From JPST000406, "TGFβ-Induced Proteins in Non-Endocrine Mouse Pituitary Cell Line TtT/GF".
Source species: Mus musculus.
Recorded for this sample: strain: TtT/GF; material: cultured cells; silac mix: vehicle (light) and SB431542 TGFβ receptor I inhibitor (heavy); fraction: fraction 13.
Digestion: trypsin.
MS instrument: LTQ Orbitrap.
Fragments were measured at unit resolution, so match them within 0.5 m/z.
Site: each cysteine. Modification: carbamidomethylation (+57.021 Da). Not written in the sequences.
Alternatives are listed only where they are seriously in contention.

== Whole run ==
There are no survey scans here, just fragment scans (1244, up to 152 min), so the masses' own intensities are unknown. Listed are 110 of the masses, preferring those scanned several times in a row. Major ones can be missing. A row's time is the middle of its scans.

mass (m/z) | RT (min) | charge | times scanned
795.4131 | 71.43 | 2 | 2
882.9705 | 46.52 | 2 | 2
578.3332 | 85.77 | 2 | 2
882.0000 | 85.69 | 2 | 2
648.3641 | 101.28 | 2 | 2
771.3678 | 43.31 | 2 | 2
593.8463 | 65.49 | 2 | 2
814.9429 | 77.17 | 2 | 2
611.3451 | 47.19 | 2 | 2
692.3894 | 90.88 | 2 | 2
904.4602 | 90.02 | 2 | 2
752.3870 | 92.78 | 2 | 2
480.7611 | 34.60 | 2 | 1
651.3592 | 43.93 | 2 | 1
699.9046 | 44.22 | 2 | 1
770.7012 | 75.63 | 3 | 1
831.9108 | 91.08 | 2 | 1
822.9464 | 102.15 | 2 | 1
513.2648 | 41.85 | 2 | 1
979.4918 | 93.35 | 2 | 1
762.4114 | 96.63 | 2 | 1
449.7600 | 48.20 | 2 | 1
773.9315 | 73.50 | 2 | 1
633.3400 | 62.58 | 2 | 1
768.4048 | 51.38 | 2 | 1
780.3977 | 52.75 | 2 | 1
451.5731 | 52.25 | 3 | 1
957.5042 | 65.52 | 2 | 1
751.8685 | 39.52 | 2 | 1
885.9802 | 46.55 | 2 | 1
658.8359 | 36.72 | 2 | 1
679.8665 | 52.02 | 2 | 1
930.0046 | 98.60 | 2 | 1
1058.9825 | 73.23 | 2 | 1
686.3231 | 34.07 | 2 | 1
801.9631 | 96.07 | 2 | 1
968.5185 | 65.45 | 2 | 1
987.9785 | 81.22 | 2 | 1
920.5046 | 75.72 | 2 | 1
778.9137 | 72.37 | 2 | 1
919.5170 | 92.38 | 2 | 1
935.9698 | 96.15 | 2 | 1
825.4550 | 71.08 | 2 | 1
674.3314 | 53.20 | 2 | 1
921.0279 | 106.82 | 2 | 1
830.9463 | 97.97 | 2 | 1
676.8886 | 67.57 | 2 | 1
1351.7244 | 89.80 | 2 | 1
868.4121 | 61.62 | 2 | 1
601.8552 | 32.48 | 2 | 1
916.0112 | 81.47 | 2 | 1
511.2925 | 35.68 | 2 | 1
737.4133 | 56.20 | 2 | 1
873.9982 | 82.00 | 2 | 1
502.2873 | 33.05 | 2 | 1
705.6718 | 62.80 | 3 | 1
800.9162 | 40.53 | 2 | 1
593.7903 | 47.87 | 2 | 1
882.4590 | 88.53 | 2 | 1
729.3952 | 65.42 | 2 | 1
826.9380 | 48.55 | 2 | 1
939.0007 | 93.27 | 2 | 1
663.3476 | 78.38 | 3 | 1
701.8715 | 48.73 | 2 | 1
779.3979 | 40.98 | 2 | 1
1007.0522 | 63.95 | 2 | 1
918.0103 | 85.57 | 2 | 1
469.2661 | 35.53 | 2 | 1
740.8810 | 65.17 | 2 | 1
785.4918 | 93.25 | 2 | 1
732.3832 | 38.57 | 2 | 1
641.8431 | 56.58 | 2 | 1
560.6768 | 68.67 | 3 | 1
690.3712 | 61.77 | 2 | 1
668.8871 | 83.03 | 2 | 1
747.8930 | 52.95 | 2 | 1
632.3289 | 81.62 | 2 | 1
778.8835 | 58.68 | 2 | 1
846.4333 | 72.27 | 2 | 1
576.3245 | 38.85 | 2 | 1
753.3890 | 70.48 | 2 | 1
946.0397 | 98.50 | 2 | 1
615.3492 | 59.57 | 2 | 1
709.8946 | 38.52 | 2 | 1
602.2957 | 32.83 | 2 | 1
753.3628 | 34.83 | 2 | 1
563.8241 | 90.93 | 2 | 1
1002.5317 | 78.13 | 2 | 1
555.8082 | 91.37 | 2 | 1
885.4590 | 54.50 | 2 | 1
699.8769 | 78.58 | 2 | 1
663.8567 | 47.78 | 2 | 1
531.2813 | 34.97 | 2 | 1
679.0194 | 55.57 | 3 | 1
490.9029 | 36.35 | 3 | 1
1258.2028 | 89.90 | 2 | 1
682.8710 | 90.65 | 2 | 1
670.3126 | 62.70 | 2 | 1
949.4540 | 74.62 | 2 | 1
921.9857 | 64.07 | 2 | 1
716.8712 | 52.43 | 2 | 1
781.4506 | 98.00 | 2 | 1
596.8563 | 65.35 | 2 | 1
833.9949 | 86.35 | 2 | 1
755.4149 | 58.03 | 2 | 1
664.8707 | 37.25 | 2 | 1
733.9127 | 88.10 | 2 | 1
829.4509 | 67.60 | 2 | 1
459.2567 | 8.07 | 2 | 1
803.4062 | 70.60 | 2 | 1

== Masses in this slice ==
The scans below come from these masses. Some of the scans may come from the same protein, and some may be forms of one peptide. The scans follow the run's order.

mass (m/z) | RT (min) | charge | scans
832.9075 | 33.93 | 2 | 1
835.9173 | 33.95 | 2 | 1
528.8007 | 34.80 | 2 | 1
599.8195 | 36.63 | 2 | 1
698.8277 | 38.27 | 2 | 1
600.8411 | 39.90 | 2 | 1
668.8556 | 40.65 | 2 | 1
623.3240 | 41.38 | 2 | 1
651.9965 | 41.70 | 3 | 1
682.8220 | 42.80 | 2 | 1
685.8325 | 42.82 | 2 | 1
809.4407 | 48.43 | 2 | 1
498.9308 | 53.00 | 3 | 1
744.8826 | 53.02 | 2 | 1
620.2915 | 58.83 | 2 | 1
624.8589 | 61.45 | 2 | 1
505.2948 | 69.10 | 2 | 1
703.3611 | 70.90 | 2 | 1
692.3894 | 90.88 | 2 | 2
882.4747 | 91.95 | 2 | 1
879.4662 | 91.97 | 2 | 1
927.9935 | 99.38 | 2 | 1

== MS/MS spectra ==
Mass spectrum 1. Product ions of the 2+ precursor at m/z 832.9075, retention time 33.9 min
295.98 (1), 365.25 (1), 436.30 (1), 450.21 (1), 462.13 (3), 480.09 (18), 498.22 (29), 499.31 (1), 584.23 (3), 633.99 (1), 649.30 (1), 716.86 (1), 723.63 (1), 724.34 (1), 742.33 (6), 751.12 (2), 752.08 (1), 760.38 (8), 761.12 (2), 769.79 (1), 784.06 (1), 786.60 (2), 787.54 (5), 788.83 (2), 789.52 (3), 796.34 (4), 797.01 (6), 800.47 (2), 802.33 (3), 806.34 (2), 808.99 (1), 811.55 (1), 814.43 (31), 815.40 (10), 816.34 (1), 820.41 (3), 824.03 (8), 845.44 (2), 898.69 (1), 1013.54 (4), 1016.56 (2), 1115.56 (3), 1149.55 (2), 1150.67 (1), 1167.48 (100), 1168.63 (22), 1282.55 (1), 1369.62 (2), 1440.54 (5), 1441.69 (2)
Best match: HSASDPGPAPVVNSSSR (prob. 99%)
Interpreted peaks: 480.09: b5-H2O+, 498.22: b5+, 499.31: b5+ isotope, 584.23: y12++, 649.30: y6+, 802.33: b9-H2O+, 820.41: b9+, 824.03: p-H2O++, 845.44: y8+, 1013.54: y10+, 1115.56: b12+, 1167.48: y12+, 1168.63: y12+ isotope, 1369.62: y14+

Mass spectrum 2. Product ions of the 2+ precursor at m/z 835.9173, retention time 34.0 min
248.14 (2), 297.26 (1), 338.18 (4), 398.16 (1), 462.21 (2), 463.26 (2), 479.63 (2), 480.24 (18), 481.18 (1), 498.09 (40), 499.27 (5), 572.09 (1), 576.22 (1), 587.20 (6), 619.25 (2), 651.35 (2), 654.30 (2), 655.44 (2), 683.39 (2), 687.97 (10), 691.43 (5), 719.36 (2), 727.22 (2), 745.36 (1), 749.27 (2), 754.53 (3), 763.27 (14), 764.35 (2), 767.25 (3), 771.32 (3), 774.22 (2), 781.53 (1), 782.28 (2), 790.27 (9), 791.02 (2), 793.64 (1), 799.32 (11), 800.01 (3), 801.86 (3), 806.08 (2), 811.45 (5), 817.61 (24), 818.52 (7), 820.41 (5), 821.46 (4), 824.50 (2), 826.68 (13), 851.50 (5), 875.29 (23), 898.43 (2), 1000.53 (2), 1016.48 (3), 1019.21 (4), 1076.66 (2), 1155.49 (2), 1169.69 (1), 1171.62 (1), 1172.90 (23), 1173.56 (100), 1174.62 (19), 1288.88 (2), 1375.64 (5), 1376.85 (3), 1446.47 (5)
Relative to scan 1, the neutral mass is about 6.02 Da heavier. The peaks in common include that scan's b5+ and b9+. Moved by the same mass, divided by the ion's charge: that scan's y8+ to 851.50, y12+ to 1173.56, y12++ to 587.20.
Best match: HSASDPGPAPVVNSSSR(+6.02) (prob. 99%)
Interpreted peaks: 338.18: y3-NH3+, 480.24: b5-H2O+, 481.18: b5-H2O+ isotope, 498.09: b5+, 499.27: b5+ isotope, 587.20: y12++, 749.27: b8+, 754.53: y7+, 767.25: y16++, 820.41: b9+, 826.68: p-H2O++, 851.50: y8+, 1016.48: b11+, 1173.56: y12+, 1174.62: y12+ isotope, 1446.47: y15+

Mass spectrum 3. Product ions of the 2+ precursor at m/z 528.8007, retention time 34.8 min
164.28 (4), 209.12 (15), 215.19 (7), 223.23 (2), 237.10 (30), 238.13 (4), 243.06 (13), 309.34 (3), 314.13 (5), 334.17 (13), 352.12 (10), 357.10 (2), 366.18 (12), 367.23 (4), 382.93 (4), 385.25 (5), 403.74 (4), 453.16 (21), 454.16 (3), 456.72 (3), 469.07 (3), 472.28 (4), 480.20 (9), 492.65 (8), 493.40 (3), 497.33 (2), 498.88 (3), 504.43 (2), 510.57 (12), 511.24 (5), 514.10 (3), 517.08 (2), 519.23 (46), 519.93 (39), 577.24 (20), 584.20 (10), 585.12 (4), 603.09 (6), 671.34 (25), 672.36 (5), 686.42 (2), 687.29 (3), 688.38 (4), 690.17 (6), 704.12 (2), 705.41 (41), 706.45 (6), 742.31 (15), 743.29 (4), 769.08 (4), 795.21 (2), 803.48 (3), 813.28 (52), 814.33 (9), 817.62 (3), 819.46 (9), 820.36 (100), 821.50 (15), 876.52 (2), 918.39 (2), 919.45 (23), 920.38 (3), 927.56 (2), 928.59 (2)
Best match: HVDQPLSVR(+6.02) (prob. 99%)
Interpreted peaks: 209.12: a2+, 237.10: b2+, 334.17: b3-H2O+, 352.12: b3+, 367.23: y3+, 480.20: b4+ or y4+, 519.93: p-H2O++, 577.24: b5+, 687.29: y6-H2O+, 688.38: y6-NH3+, 705.41: y6+, 706.45: y6+ isotope, 803.48: y7-NH3+, 820.36: y7+, 821.50: y7+ isotope, 876.52: b8+, 919.45: y8+, 920.38: y8+ isotope

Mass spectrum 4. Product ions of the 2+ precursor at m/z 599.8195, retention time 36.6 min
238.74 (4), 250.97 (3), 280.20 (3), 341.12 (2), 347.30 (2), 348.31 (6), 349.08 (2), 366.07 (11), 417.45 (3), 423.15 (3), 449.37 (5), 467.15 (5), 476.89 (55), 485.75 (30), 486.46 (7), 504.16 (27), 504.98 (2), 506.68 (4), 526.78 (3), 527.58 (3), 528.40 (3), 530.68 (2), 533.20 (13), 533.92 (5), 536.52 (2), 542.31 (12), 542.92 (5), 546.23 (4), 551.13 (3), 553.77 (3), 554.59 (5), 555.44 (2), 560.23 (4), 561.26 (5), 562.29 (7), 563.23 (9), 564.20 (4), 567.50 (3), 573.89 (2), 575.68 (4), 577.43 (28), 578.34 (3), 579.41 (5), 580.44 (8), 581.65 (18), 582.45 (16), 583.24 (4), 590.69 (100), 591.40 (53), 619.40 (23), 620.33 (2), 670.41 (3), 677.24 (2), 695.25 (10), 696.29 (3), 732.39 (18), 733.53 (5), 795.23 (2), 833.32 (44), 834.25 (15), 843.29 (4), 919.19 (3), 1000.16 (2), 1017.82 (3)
Best match: DLHTLDSHVR(+6.02) (prob. 99%)
Interpreted peaks: 280.20: y2+, 366.07: b3+, 467.15: b4+, 476.89: y8-H2O++, 485.75: y8++, 504.16: y4+, 504.98: y4+ isotope, 533.20: y9-H2O++, 542.31: y9++, 562.29: b5-H2O+, 590.69: p-H2O++, 619.40: y5+, 620.33: y5+ isotope, 677.24: b6-H2O+, 695.25: b6+, 696.29: b6+ isotope, 732.39: y6+, 733.53: y6+ isotope, 833.32: y7+, 834.25: y7+ isotope

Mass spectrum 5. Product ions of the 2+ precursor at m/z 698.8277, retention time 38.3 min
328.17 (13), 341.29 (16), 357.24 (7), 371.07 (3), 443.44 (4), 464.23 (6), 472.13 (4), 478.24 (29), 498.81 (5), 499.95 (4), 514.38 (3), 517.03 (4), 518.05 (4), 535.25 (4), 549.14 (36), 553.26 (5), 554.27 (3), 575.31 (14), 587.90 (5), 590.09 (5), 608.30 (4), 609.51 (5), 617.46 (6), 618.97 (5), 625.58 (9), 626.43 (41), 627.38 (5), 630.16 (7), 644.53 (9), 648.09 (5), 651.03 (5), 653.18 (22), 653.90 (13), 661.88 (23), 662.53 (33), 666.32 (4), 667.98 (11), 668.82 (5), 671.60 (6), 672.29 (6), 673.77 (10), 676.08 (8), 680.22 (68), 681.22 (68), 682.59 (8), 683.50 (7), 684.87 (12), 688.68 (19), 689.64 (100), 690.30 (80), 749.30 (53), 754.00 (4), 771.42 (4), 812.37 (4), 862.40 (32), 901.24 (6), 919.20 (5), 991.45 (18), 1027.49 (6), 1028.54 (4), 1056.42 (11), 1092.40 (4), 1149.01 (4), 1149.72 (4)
Best match: CSGTELSLAHCR(+6.02) (prob. 99%)
Interpreted peaks: 341.29: y2+, 478.24: y3+, 517.03: b5-H2O+, 535.25: b5+, 549.14: y4+, 575.31: y10++, 630.16: b6-H2O+, 648.09: b6+, 662.53: y5+, 689.64: p-H2O++, 749.30: y6+, 862.40: y7+, 901.24: b9-H2O+, 991.45: y8+, 1056.42: b10+, 1092.40: y9+

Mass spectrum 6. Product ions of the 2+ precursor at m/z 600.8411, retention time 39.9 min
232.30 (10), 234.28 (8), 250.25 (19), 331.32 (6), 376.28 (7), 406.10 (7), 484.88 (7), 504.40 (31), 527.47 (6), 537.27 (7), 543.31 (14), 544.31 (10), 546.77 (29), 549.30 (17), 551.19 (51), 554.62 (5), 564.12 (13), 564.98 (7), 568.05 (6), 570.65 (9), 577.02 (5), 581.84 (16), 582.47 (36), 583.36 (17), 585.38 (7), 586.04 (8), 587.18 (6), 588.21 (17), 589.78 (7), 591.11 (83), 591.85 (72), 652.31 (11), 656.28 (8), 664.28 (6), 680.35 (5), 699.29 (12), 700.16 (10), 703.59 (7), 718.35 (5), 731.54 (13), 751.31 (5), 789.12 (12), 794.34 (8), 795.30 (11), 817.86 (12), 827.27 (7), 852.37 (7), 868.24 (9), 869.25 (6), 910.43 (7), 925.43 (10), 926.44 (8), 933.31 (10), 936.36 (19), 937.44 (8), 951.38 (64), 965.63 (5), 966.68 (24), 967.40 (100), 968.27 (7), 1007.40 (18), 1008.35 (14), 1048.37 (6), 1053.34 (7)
Best match: VK(+6.02)GDMDVTVPK(+6.02) (prob. 99%)
Interpreted peaks: 234.28: b2+, 250.25: y2+, 331.32: y3-H2O+, 406.10: b4+, 537.27: b5+, 549.30: y5+, 551.19: y10++, 591.85: p-H2O++, 652.31: b6+, 664.28: y6+, 751.31: b7+, 795.30: y7+, 852.37: b8+, 910.43: y8+, 933.31: b9-H2O+, 951.38: b9+, 967.40: y9+, 968.27: y9+ isotope, 1048.37: b10+

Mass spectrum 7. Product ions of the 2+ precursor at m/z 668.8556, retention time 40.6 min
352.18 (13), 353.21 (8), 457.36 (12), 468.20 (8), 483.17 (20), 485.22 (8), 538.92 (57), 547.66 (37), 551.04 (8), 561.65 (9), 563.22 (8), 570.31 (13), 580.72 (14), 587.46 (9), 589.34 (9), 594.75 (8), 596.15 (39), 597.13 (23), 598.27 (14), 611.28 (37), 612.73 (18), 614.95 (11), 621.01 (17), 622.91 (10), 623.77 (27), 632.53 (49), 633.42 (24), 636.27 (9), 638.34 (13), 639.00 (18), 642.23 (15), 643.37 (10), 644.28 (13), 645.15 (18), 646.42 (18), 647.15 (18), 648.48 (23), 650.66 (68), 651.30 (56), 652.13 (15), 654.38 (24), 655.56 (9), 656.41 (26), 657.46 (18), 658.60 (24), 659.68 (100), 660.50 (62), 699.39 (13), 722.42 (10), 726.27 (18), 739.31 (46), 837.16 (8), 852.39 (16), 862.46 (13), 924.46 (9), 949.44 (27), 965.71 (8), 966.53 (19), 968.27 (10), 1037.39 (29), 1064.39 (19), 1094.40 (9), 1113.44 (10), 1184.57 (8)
Best match: DSAPVRNPDPLR (prob. 60%)
Interpreted peaks: 611.28: y11++, 659.68: p-H2O++, 722.42: b7-H2O+, 966.53: y8+

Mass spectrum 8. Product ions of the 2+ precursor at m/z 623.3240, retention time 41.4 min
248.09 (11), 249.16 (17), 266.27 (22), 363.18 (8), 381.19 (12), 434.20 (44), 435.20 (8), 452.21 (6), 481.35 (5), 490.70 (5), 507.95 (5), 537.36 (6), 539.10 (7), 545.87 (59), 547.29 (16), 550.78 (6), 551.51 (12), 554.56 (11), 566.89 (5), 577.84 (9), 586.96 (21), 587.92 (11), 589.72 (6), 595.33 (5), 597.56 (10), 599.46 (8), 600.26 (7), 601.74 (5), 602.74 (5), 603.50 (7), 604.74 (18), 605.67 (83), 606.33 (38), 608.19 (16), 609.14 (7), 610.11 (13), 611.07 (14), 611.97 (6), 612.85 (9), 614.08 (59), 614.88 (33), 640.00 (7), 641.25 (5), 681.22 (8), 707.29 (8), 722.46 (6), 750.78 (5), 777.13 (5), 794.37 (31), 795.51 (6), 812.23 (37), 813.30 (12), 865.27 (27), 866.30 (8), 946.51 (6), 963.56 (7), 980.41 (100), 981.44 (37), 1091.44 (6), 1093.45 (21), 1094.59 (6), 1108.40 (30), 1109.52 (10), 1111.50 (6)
Best match: HQDASCLPALK(+6.02) (prob. 99%)
Interpreted peaks: 248.09: y2-H2O+ or b2-H2O+, 249.16: y2-NH3+ or b2-NH3+, 266.27: y2+, 363.18: b3-H2O+, 381.19: b3+, 434.20: y4+, 452.21: b4+, 539.10: b5+, 545.87: y10-H2O++, 547.29: y5+, 614.08: p-H2O++, 681.22: b6-H2O+, 707.29: y6+, 794.37: y7+, 795.51: y7+ isotope, 812.23: b7+, 813.30: b7+ isotope, 865.27: y8+, 866.30: y8+ isotope, 980.41: y9+, 981.44: y9+ isotope, 1091.44: y10-NH3+, 1093.45: b10+, 1094.59: b10+ isotope, 1108.40: y10+, 1109.52: y10+ isotope

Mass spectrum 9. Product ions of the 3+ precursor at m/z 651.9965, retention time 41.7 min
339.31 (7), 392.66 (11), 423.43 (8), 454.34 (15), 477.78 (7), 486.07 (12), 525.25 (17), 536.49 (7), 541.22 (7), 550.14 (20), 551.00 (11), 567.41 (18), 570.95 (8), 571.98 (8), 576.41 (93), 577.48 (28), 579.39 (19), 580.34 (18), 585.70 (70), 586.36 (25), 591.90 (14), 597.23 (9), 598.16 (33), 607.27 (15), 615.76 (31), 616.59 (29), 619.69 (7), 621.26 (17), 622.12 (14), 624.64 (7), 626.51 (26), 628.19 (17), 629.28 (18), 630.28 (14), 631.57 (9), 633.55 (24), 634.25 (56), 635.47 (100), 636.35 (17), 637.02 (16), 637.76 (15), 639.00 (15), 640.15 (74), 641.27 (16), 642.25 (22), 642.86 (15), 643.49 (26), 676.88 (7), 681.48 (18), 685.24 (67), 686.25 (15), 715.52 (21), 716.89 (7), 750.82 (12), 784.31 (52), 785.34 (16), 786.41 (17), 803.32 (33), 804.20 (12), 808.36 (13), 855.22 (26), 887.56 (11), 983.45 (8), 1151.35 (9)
Best match: QHQQAPLPAQAVCADGTR(+6.02) (prob. 99%)
Interpreted peaks: 339.31: y3+, 392.66: y7++, 454.34: y4+, 486.07: b9++, 525.25: y5+, 541.22: b10-H2O++, 550.14: b10++, 576.41: y11++, 585.70: b11++, 626.51: b12-H2O++, 635.47: b12++, 681.48: y13++, 685.24: y6+, 686.25: y6+ isotope, 715.52: b13++, 716.89: y14++, 750.82: b14++, 784.31: y7+, 786.41: b7-NH3+, 803.32: b7+, 804.20: b7+ isotope, 808.36: b15++, 855.22: y8+, 887.56: b17++, 983.45: y9+, 1151.35: y11+

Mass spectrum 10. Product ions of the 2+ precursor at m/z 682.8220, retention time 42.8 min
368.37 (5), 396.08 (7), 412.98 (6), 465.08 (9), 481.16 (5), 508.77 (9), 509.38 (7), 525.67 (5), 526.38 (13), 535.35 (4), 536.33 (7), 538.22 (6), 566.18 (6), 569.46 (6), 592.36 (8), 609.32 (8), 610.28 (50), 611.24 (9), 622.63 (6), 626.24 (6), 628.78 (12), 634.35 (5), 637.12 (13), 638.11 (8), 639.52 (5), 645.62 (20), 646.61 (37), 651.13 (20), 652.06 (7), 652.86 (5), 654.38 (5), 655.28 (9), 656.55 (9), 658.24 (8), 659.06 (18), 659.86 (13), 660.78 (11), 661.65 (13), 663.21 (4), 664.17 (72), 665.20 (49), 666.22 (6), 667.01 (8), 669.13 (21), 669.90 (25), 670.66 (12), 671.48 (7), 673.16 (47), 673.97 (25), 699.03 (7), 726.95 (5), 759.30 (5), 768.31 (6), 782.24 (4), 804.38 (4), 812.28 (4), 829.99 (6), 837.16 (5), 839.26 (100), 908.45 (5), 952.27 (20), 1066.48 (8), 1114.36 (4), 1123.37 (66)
Best match: LQGNIGMDACASK (prob. 99%)
Interpreted peaks: 396.08: b4-NH3+, 412.98: b4+, 465.08: y4+, 566.18: b6-NH3+, 626.24: y12++, 651.13: y6+, 652.06: y6+ isotope, 782.24: y7+, 812.28: b8-NH3+, 839.26: y8+, 952.27: y9+, 1066.48: y10+, 1114.36: b11-NH3+, 1123.37: y11+

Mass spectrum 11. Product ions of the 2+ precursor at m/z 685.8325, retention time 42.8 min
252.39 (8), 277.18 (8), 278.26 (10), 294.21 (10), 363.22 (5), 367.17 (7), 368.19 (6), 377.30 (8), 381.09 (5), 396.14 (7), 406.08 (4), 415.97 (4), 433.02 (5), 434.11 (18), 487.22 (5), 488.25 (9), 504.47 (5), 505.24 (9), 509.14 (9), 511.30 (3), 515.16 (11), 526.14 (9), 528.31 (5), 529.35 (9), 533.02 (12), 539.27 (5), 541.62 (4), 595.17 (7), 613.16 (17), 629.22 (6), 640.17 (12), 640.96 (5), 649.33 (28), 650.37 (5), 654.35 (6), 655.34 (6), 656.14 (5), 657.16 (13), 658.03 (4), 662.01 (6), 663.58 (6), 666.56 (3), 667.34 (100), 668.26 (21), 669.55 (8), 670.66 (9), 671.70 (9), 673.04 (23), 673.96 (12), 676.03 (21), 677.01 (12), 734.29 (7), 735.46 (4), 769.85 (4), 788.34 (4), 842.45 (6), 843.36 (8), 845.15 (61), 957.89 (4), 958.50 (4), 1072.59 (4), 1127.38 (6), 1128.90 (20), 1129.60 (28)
Against scan 10, the neutral mass is about 6.02 Da heavier. Shifted by that mass: scan 10's y6+ to 657.16, y7+ to 788.34, y8+ to 845.15, y9+ to 958.50, y11+ to 1129.60.
Best match: LQGNIGMDACASK(+6.02) (prob. 99%)
Interpreted peaks: 396.14: b4-NH3+, 509.14: b5-NH3+, 526.14: b5+, 629.22: y12++, 640.17: y6-NH3+, 657.16: y6+, 658.03: y6+ isotope, 788.34: y7+, 845.15: y8+, 958.50: y9+, 1129.60: y11+

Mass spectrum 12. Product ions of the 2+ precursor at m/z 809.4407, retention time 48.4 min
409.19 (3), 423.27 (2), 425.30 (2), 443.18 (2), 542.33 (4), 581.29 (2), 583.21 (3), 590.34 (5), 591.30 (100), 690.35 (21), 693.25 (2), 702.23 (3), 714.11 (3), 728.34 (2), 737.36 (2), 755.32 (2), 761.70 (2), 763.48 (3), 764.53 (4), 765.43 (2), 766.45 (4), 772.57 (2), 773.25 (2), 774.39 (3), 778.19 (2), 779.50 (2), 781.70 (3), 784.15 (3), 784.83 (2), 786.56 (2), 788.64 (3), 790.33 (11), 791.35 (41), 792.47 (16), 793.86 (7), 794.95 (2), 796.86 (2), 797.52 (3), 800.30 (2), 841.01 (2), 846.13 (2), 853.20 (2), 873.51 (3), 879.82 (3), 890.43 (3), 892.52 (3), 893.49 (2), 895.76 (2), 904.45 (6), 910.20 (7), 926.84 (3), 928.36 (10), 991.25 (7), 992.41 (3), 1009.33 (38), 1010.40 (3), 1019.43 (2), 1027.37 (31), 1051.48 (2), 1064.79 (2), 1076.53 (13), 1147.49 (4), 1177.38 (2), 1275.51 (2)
Best match: LTQQAGDLTVPAGGQR(+6.02) (prob. 99%)
Interpreted peaks: 423.27: y4+, 542.33: b5+, 581.29: b6-H2O+, 591.30: y6+, 690.35: y7+, 714.11: b7+, 774.39: y8-NH3+, 791.35: y8+, 792.47: y8+ isotope, 904.45: y9+, 928.36: b9+, 1019.43: y10+, 1027.37: b10+, 1076.53: y11+, 1147.49: y12+, 1275.51: y13+

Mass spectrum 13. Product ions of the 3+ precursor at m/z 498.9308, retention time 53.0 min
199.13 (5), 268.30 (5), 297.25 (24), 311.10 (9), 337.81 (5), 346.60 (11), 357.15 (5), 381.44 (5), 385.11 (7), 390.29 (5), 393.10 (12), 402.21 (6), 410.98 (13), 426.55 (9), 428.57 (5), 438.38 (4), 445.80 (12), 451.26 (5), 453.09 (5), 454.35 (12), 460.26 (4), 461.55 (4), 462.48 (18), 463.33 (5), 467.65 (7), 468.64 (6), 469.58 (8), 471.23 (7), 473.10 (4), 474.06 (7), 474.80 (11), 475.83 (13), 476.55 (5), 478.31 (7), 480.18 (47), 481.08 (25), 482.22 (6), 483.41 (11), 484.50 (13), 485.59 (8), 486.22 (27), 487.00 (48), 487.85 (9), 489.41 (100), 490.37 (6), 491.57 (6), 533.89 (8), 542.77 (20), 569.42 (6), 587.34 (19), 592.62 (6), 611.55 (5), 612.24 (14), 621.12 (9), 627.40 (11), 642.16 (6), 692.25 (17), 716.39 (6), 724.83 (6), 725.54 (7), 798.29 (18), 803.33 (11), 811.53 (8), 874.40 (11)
Best match: CLHPLASETFVSK(+6.02) (prob. 99%)
Interpreted peaks: 311.10: b5++, 346.60: b6++, 390.29: b7++, 393.10: b3-H2O+ or y7-H2O++, 410.98: b3+, 445.80: b8-H2O++ or y12+++, 480.18: a4+, 486.22: y4+, 533.89: y10-H2O++, 542.77: y10++, 587.34: y5+, 621.12: b5+, 692.25: b6+, 716.39: y6+, 803.33: y7+, 874.40: y8+

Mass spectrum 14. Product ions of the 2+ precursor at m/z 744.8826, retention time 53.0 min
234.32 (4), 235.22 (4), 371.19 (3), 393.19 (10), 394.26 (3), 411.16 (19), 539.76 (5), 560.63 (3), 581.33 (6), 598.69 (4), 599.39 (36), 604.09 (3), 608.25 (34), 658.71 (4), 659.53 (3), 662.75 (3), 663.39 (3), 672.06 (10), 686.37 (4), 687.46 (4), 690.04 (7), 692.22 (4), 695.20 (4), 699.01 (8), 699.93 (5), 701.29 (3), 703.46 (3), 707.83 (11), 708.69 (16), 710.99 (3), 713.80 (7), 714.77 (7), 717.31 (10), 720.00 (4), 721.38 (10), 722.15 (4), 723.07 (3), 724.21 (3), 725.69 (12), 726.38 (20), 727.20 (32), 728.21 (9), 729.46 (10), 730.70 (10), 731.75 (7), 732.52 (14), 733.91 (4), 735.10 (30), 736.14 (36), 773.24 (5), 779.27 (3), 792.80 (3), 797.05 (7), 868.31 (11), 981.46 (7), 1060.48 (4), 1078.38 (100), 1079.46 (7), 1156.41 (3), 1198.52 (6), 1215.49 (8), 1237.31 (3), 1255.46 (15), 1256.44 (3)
Relative to scan 13, the neutral mass is about 6.02 Da lighter. The peaks in common include scan 13's b3+. Shifted by that mass, divided by the ion's charge: scan 13's y5+ to 581.33, y8+ to 868.31, y10++ to 539.76.
Best match: CLHPLASETFVSK (prob. 99%)
Interpreted peaks: 393.19: b3-H2O+, 394.26: b3-H2O+ isotope, 411.16: b3+, 539.76: y10++, 581.33: y5+, 599.39: y11-H2O++, 608.25: y11++, 736.14: p-H2O++, 868.31: y8+, 981.46: y9+, 1060.48: y10-H2O+, 1078.38: y10+, 1079.46: y10+ isotope, 1156.41: b10+, 1198.52: y11-NH3+, 1215.49: y11+, 1255.46: b11+, 1256.44: b11+ isotope

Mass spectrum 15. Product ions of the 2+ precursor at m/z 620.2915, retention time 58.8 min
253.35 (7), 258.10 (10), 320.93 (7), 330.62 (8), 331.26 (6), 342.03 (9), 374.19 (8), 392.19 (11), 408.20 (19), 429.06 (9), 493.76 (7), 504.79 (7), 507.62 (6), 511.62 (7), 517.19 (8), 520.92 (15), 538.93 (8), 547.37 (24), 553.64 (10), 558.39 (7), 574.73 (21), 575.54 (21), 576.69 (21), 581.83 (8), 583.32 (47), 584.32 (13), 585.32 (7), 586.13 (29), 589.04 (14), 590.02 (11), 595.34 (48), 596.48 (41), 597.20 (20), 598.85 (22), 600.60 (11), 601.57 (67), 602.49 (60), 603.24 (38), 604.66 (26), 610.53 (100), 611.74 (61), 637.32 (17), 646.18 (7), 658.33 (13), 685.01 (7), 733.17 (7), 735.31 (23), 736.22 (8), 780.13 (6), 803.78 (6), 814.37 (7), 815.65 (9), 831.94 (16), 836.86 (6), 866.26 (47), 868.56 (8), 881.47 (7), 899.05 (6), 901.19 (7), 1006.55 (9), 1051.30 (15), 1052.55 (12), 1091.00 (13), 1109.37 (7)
Best match: GMGGAMDLVSSSK (prob. 45%)
Interpreted peaks: 320.93: y3+, 374.19: b5+, 408.20: y4+, 733.17: b8+, 735.31: y7+, 736.22: y7+ isotope, 814.37: b9-H2O+, 866.26: y8+, 901.19: b10-H2O+, 1051.30: y11+

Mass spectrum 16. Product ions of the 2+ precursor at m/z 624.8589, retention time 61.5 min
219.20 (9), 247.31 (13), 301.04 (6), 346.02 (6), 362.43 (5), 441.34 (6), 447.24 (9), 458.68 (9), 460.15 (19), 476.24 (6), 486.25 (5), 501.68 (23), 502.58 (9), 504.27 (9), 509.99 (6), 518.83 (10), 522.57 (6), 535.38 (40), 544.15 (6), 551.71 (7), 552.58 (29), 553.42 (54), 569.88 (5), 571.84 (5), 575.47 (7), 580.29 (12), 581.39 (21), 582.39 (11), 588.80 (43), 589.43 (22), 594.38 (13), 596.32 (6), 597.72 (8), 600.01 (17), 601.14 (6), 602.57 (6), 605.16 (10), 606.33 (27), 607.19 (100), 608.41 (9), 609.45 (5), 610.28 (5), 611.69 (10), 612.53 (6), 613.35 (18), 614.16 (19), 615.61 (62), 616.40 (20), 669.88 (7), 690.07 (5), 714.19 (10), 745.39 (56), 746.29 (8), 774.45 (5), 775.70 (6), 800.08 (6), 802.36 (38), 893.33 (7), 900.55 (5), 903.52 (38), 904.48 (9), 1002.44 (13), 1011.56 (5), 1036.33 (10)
Best match: VFVTGPLPAEGR(+6.02) (prob. 99%)
Interpreted peaks: 219.20: a2+, 247.31: b2+, 346.02: b3+, 447.24: b4+, 476.24: a5+, 486.25: b5-H2O+, 501.68: y10++, 504.27: b5+, 535.38: y5+, 575.47: y11++, 615.61: p-H2O++, 714.19: b7+, 745.39: y7+, 746.29: y7+ isotope, 802.36: y8+, 903.52: y9+, 904.48: y9+ isotope, 1002.44: y10+, 1011.56: b10+

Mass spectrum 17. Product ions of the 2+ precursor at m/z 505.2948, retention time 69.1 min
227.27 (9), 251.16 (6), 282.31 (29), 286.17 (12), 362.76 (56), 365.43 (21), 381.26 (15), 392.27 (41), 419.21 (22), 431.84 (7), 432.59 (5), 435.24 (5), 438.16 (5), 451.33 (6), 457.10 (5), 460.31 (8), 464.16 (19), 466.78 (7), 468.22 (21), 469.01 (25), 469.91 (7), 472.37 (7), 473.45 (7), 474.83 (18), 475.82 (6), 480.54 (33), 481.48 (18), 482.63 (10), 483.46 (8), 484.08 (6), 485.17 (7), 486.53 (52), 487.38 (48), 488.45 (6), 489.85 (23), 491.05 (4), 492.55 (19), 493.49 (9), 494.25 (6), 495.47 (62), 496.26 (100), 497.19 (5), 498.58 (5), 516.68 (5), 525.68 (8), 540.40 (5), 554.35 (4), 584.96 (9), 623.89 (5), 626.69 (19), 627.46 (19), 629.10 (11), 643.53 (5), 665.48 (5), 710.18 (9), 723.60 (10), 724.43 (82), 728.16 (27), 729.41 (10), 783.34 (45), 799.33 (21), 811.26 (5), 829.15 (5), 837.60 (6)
Best match: GDLPFVVTR(+6.02) (prob. 99%)
Interpreted peaks: 282.31: y2+, 286.17: b3+, 362.76: y6++, 381.26: y3+, 419.21: y7++, 480.54: y4+, 496.26: p-H2O++, 627.46: y5+, 724.43: y6+, 837.60: y7+

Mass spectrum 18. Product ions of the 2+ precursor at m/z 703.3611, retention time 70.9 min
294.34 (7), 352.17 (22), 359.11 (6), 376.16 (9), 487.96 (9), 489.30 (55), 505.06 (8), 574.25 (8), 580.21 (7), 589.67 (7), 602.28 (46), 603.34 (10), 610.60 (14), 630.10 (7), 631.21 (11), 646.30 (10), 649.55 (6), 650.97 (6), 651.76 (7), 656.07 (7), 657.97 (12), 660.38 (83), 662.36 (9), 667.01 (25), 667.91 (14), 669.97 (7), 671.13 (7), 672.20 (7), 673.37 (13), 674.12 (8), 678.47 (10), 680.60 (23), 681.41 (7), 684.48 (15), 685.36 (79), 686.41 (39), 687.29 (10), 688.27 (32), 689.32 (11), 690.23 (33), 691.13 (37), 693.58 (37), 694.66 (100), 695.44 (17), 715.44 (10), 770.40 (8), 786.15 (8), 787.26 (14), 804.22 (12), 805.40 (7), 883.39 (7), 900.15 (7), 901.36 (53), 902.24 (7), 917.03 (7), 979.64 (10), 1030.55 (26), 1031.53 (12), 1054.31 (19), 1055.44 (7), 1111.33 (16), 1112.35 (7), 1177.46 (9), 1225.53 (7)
Best match: NNFEWILHGNR(+6.02) (prob. 99%)
Interpreted peaks: 352.17: y3+, 359.11: b3-NH3+, 376.16: b3+, 487.96: b4-NH3+, 489.30: y4+, 505.06: b4+, 602.28: y5+, 603.34: y5+ isotope, 646.30: y10++, 691.13: b5+, 694.66: p-H2O++, 715.44: y6+, 786.15: b6-H2O+, 787.26: b6-NH3+, 804.22: b6+, 805.40: b6+ isotope, 883.39: y7-H2O+, 900.15: b7-NH3+, 901.36: y7+, 902.24: y7+ isotope, 1030.55: y8+, 1031.53: y8+ isotope, 1054.31: b8+, 1055.44: b8+ isotope, 1111.33: b9+, 1112.35: b9+ isotope, 1177.46: y9+, 1225.53: b10+

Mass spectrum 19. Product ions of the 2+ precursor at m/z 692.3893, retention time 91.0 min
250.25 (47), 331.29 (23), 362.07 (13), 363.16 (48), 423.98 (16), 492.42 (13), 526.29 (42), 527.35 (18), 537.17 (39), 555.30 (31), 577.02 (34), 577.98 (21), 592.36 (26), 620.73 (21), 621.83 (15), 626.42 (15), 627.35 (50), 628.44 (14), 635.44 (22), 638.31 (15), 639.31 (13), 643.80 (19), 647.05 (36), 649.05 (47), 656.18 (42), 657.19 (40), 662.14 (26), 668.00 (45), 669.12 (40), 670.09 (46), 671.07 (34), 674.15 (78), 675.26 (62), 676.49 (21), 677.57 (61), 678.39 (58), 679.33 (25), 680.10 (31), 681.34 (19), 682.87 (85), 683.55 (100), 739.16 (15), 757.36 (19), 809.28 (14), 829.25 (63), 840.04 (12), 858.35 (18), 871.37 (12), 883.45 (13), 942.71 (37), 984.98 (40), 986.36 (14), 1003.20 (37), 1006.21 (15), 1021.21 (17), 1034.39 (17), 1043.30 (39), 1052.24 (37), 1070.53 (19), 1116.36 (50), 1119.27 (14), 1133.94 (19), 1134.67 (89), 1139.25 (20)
Best match: EALQLMATYLPK(+6.02) (prob. 99%)
Interpreted peaks: 250.25: y2+, 363.16: y3+, 526.29: y4+, 555.30: b5+, 592.36: y10++, 627.35: y5+, 628.44: y5+ isotope, 683.55: p-H2O++, 757.36: b7+, 829.25: y7+, 858.35: b8+, 942.71: y8+, 1070.53: y9+, 1134.67: b10+

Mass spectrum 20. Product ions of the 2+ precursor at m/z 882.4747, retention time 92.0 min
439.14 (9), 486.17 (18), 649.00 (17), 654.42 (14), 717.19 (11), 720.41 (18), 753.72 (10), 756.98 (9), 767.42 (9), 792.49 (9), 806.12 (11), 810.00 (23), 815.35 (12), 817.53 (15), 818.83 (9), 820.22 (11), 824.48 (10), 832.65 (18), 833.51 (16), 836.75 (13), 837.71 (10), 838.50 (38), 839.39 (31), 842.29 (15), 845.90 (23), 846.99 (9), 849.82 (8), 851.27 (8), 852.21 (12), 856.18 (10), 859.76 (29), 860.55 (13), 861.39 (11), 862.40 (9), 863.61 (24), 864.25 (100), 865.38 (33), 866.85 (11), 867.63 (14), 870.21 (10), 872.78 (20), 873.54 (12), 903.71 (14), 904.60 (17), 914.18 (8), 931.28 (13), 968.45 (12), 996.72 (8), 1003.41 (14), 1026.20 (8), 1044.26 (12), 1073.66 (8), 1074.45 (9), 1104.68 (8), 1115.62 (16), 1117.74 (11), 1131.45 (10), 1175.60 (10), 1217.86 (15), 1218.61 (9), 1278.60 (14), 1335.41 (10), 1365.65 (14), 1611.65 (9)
Best match: LMNETTAVALAYGIYK(+6.02) (prob. 99%)
Interpreted peaks: 486.17: y4+, 720.41: y6+, 842.29: b8-H2O+, 904.60: y8+, 931.28: b9+, 1003.41: y9+, 1074.45: y10+, 1115.62: b11+, 1175.60: y11+, 1278.60: b12+, 1611.65: b15+

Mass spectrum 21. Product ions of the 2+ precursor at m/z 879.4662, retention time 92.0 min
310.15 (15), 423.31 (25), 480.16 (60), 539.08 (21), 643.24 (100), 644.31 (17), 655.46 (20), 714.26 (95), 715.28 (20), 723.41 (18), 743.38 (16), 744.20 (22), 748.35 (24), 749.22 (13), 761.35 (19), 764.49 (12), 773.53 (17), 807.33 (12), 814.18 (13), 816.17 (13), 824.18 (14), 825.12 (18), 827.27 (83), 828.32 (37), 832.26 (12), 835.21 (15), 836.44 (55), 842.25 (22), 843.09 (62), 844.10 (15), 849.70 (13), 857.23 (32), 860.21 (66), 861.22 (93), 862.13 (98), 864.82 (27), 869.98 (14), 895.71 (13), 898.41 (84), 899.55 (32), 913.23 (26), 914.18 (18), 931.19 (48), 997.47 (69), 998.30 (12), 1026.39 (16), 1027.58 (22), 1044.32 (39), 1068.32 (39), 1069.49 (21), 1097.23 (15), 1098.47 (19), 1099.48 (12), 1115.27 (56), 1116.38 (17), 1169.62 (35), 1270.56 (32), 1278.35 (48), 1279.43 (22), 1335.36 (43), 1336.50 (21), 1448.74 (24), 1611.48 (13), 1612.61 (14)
Compared with scan 20, the neutral mass is about 6.02 Da lighter. Recurring here: that scan's b9+, b11+, b12+ and b15+. Shifted by that mass: scan 20's y4+ to 480.16, y6+ to 714.26, y8+ to 898.41, y9+ to 997.47, y10+ to 1068.32.
Best match: LMNETTAVALAYGIYK (prob. 99%)
Interpreted peaks: 310.15: y2+, 423.31: y3+, 480.16: y4+, 643.24: y5+, 644.31: y5+ isotope, 714.26: y6+, 715.28: y6+ isotope, 744.20: b7-NH3+, 748.35: y14-H2O++, 761.35: b7+, 827.27: y7+, 828.32: y7+ isotope, 832.26: a8+, 842.25: b8-H2O+, 860.21: b8+, 898.41: y8+, 899.55: y8+ isotope, 913.23: b9-H2O+, 914.18: b9-H2O+ isotope, 931.19: b9+, 997.47: y9+, 998.30: y9+ isotope, 1026.39: b10-H2O+, 1044.32: b10+, 1068.32: y10+, 1069.49: y10+ isotope, 1098.47: b11-NH3+, 1099.48: b11-NH3+ isotope, 1115.27: b11+, 1116.38: b11+ isotope, 1169.62: y11+, 1270.56: y12+, 1278.35: b12+, 1279.43: b12+ isotope, 1335.36: b13+, 1336.50: b13+ isotope, 1448.74: b14+, 1611.48: b15+, 1612.61: b15+ isotope

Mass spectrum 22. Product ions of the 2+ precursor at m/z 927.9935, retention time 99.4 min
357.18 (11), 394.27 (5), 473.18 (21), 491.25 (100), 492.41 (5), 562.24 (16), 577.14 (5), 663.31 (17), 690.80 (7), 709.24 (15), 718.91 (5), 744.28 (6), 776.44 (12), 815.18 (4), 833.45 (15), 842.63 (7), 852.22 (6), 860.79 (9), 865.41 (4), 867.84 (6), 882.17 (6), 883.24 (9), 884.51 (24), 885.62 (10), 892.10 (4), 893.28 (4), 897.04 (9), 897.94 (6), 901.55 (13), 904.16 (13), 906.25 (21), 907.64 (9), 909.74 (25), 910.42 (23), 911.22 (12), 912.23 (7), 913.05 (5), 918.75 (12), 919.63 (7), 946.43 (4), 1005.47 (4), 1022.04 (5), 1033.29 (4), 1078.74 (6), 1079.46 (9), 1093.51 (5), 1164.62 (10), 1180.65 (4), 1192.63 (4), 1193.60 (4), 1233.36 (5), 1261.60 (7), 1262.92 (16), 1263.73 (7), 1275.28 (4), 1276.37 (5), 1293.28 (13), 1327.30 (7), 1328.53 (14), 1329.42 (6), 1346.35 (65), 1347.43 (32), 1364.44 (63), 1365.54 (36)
Best match: ENNAVYAFLGLTAPPGSK(+6.02) (prob. 99%)
Interpreted peaks: 394.27: y4+, 473.18: y5-H2O+, 491.25: y5+, 492.41: y5+ isotope, 562.24: y6+, 663.31: y7+, 744.28: b7-H2O+, 776.44: y8+, 833.45: y9+, 918.75: p-H2O++, 946.43: y10+, 1005.47: b9-NH3+, 1079.46: b10+, 1093.51: y11+, 1164.62: y12+, 1192.63: b11+

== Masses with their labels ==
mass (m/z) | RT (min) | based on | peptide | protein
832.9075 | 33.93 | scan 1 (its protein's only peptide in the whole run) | HSASDPGPAPVVNSSSR | Mia3 (rests on one peptide)
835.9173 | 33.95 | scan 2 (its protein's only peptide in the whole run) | HSASDPGPAPVVNSSSR(+6.02) | Mia3 (rests on one peptide)
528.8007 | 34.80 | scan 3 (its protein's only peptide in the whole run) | HVDQPLSVR(+6.02) | Pdgfrb (rests on one peptide)
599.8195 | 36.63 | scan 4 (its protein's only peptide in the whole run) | DLHTLDSHVR(+6.02) | Ubr4 (rests on one peptide)
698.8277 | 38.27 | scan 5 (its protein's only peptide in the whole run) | CSGTELSLAHCR(+6.02) | Loxl2 (rests on one peptide)
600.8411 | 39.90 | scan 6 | VK(+6.02)GDMDVTVPK(+6.02) | Ahnak
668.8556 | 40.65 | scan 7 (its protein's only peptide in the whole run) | DSAPVRNPDPLR (uncertain) | Map4, if the peptide is right (rests on one peptide)
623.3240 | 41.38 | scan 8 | HQDASCLPALK(+6.02) | Pitrm1
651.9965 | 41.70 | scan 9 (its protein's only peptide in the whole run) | QHQQAPLPAQAVCADGTR(+6.02) | Piezo1 (rests on one peptide)
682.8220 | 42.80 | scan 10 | LQGNIGMDACASK | Ahnak
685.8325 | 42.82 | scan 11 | LQGNIGMDACASK(+6.02) | Ahnak
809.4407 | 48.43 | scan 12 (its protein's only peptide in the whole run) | LTQQAGDLTVPAGGQR(+6.02) | Arfip1 (rests on one peptide)
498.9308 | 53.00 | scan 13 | CLHPLASETFVSK(+6.02) | Fhl1
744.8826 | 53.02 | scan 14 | CLHPLASETFVSK | Fhl1
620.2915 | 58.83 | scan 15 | GMGGAMDLVSSSK (only a guess) | Oxct1, if the peptide is right
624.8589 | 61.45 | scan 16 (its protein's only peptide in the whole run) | VFVTGPLPAEGR(+6.02) | Grhpr (rests on one peptide)
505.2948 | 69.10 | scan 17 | GDLPFVVTR(+6.02) | Myh9
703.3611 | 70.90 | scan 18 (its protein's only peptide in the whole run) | NNFEWILHGNR(+6.02) | Zc3hav1 (rests on one peptide)
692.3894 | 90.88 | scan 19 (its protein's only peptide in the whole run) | EALQLMATYLPK(+6.02) | Psmd1 (rests on one peptide)
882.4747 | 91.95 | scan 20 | LMNETTAVALAYGIYK(+6.02) | Hspa4 (or a close relative)
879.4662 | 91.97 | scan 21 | LMNETTAVALAYGIYK | Hspa4 (or a close relative)
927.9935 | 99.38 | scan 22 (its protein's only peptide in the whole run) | ENNAVYAFLGLTAPPGSK(+6.02) | Sh3bgrl (rests on one peptide)

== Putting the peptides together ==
- Scans 6, 10 and 11: 2 peptides of AHNAK nucleoprotein (Ahnak, E9Q616). These scans cover residues 397-409 and 1208-1218 of its 5656 residues.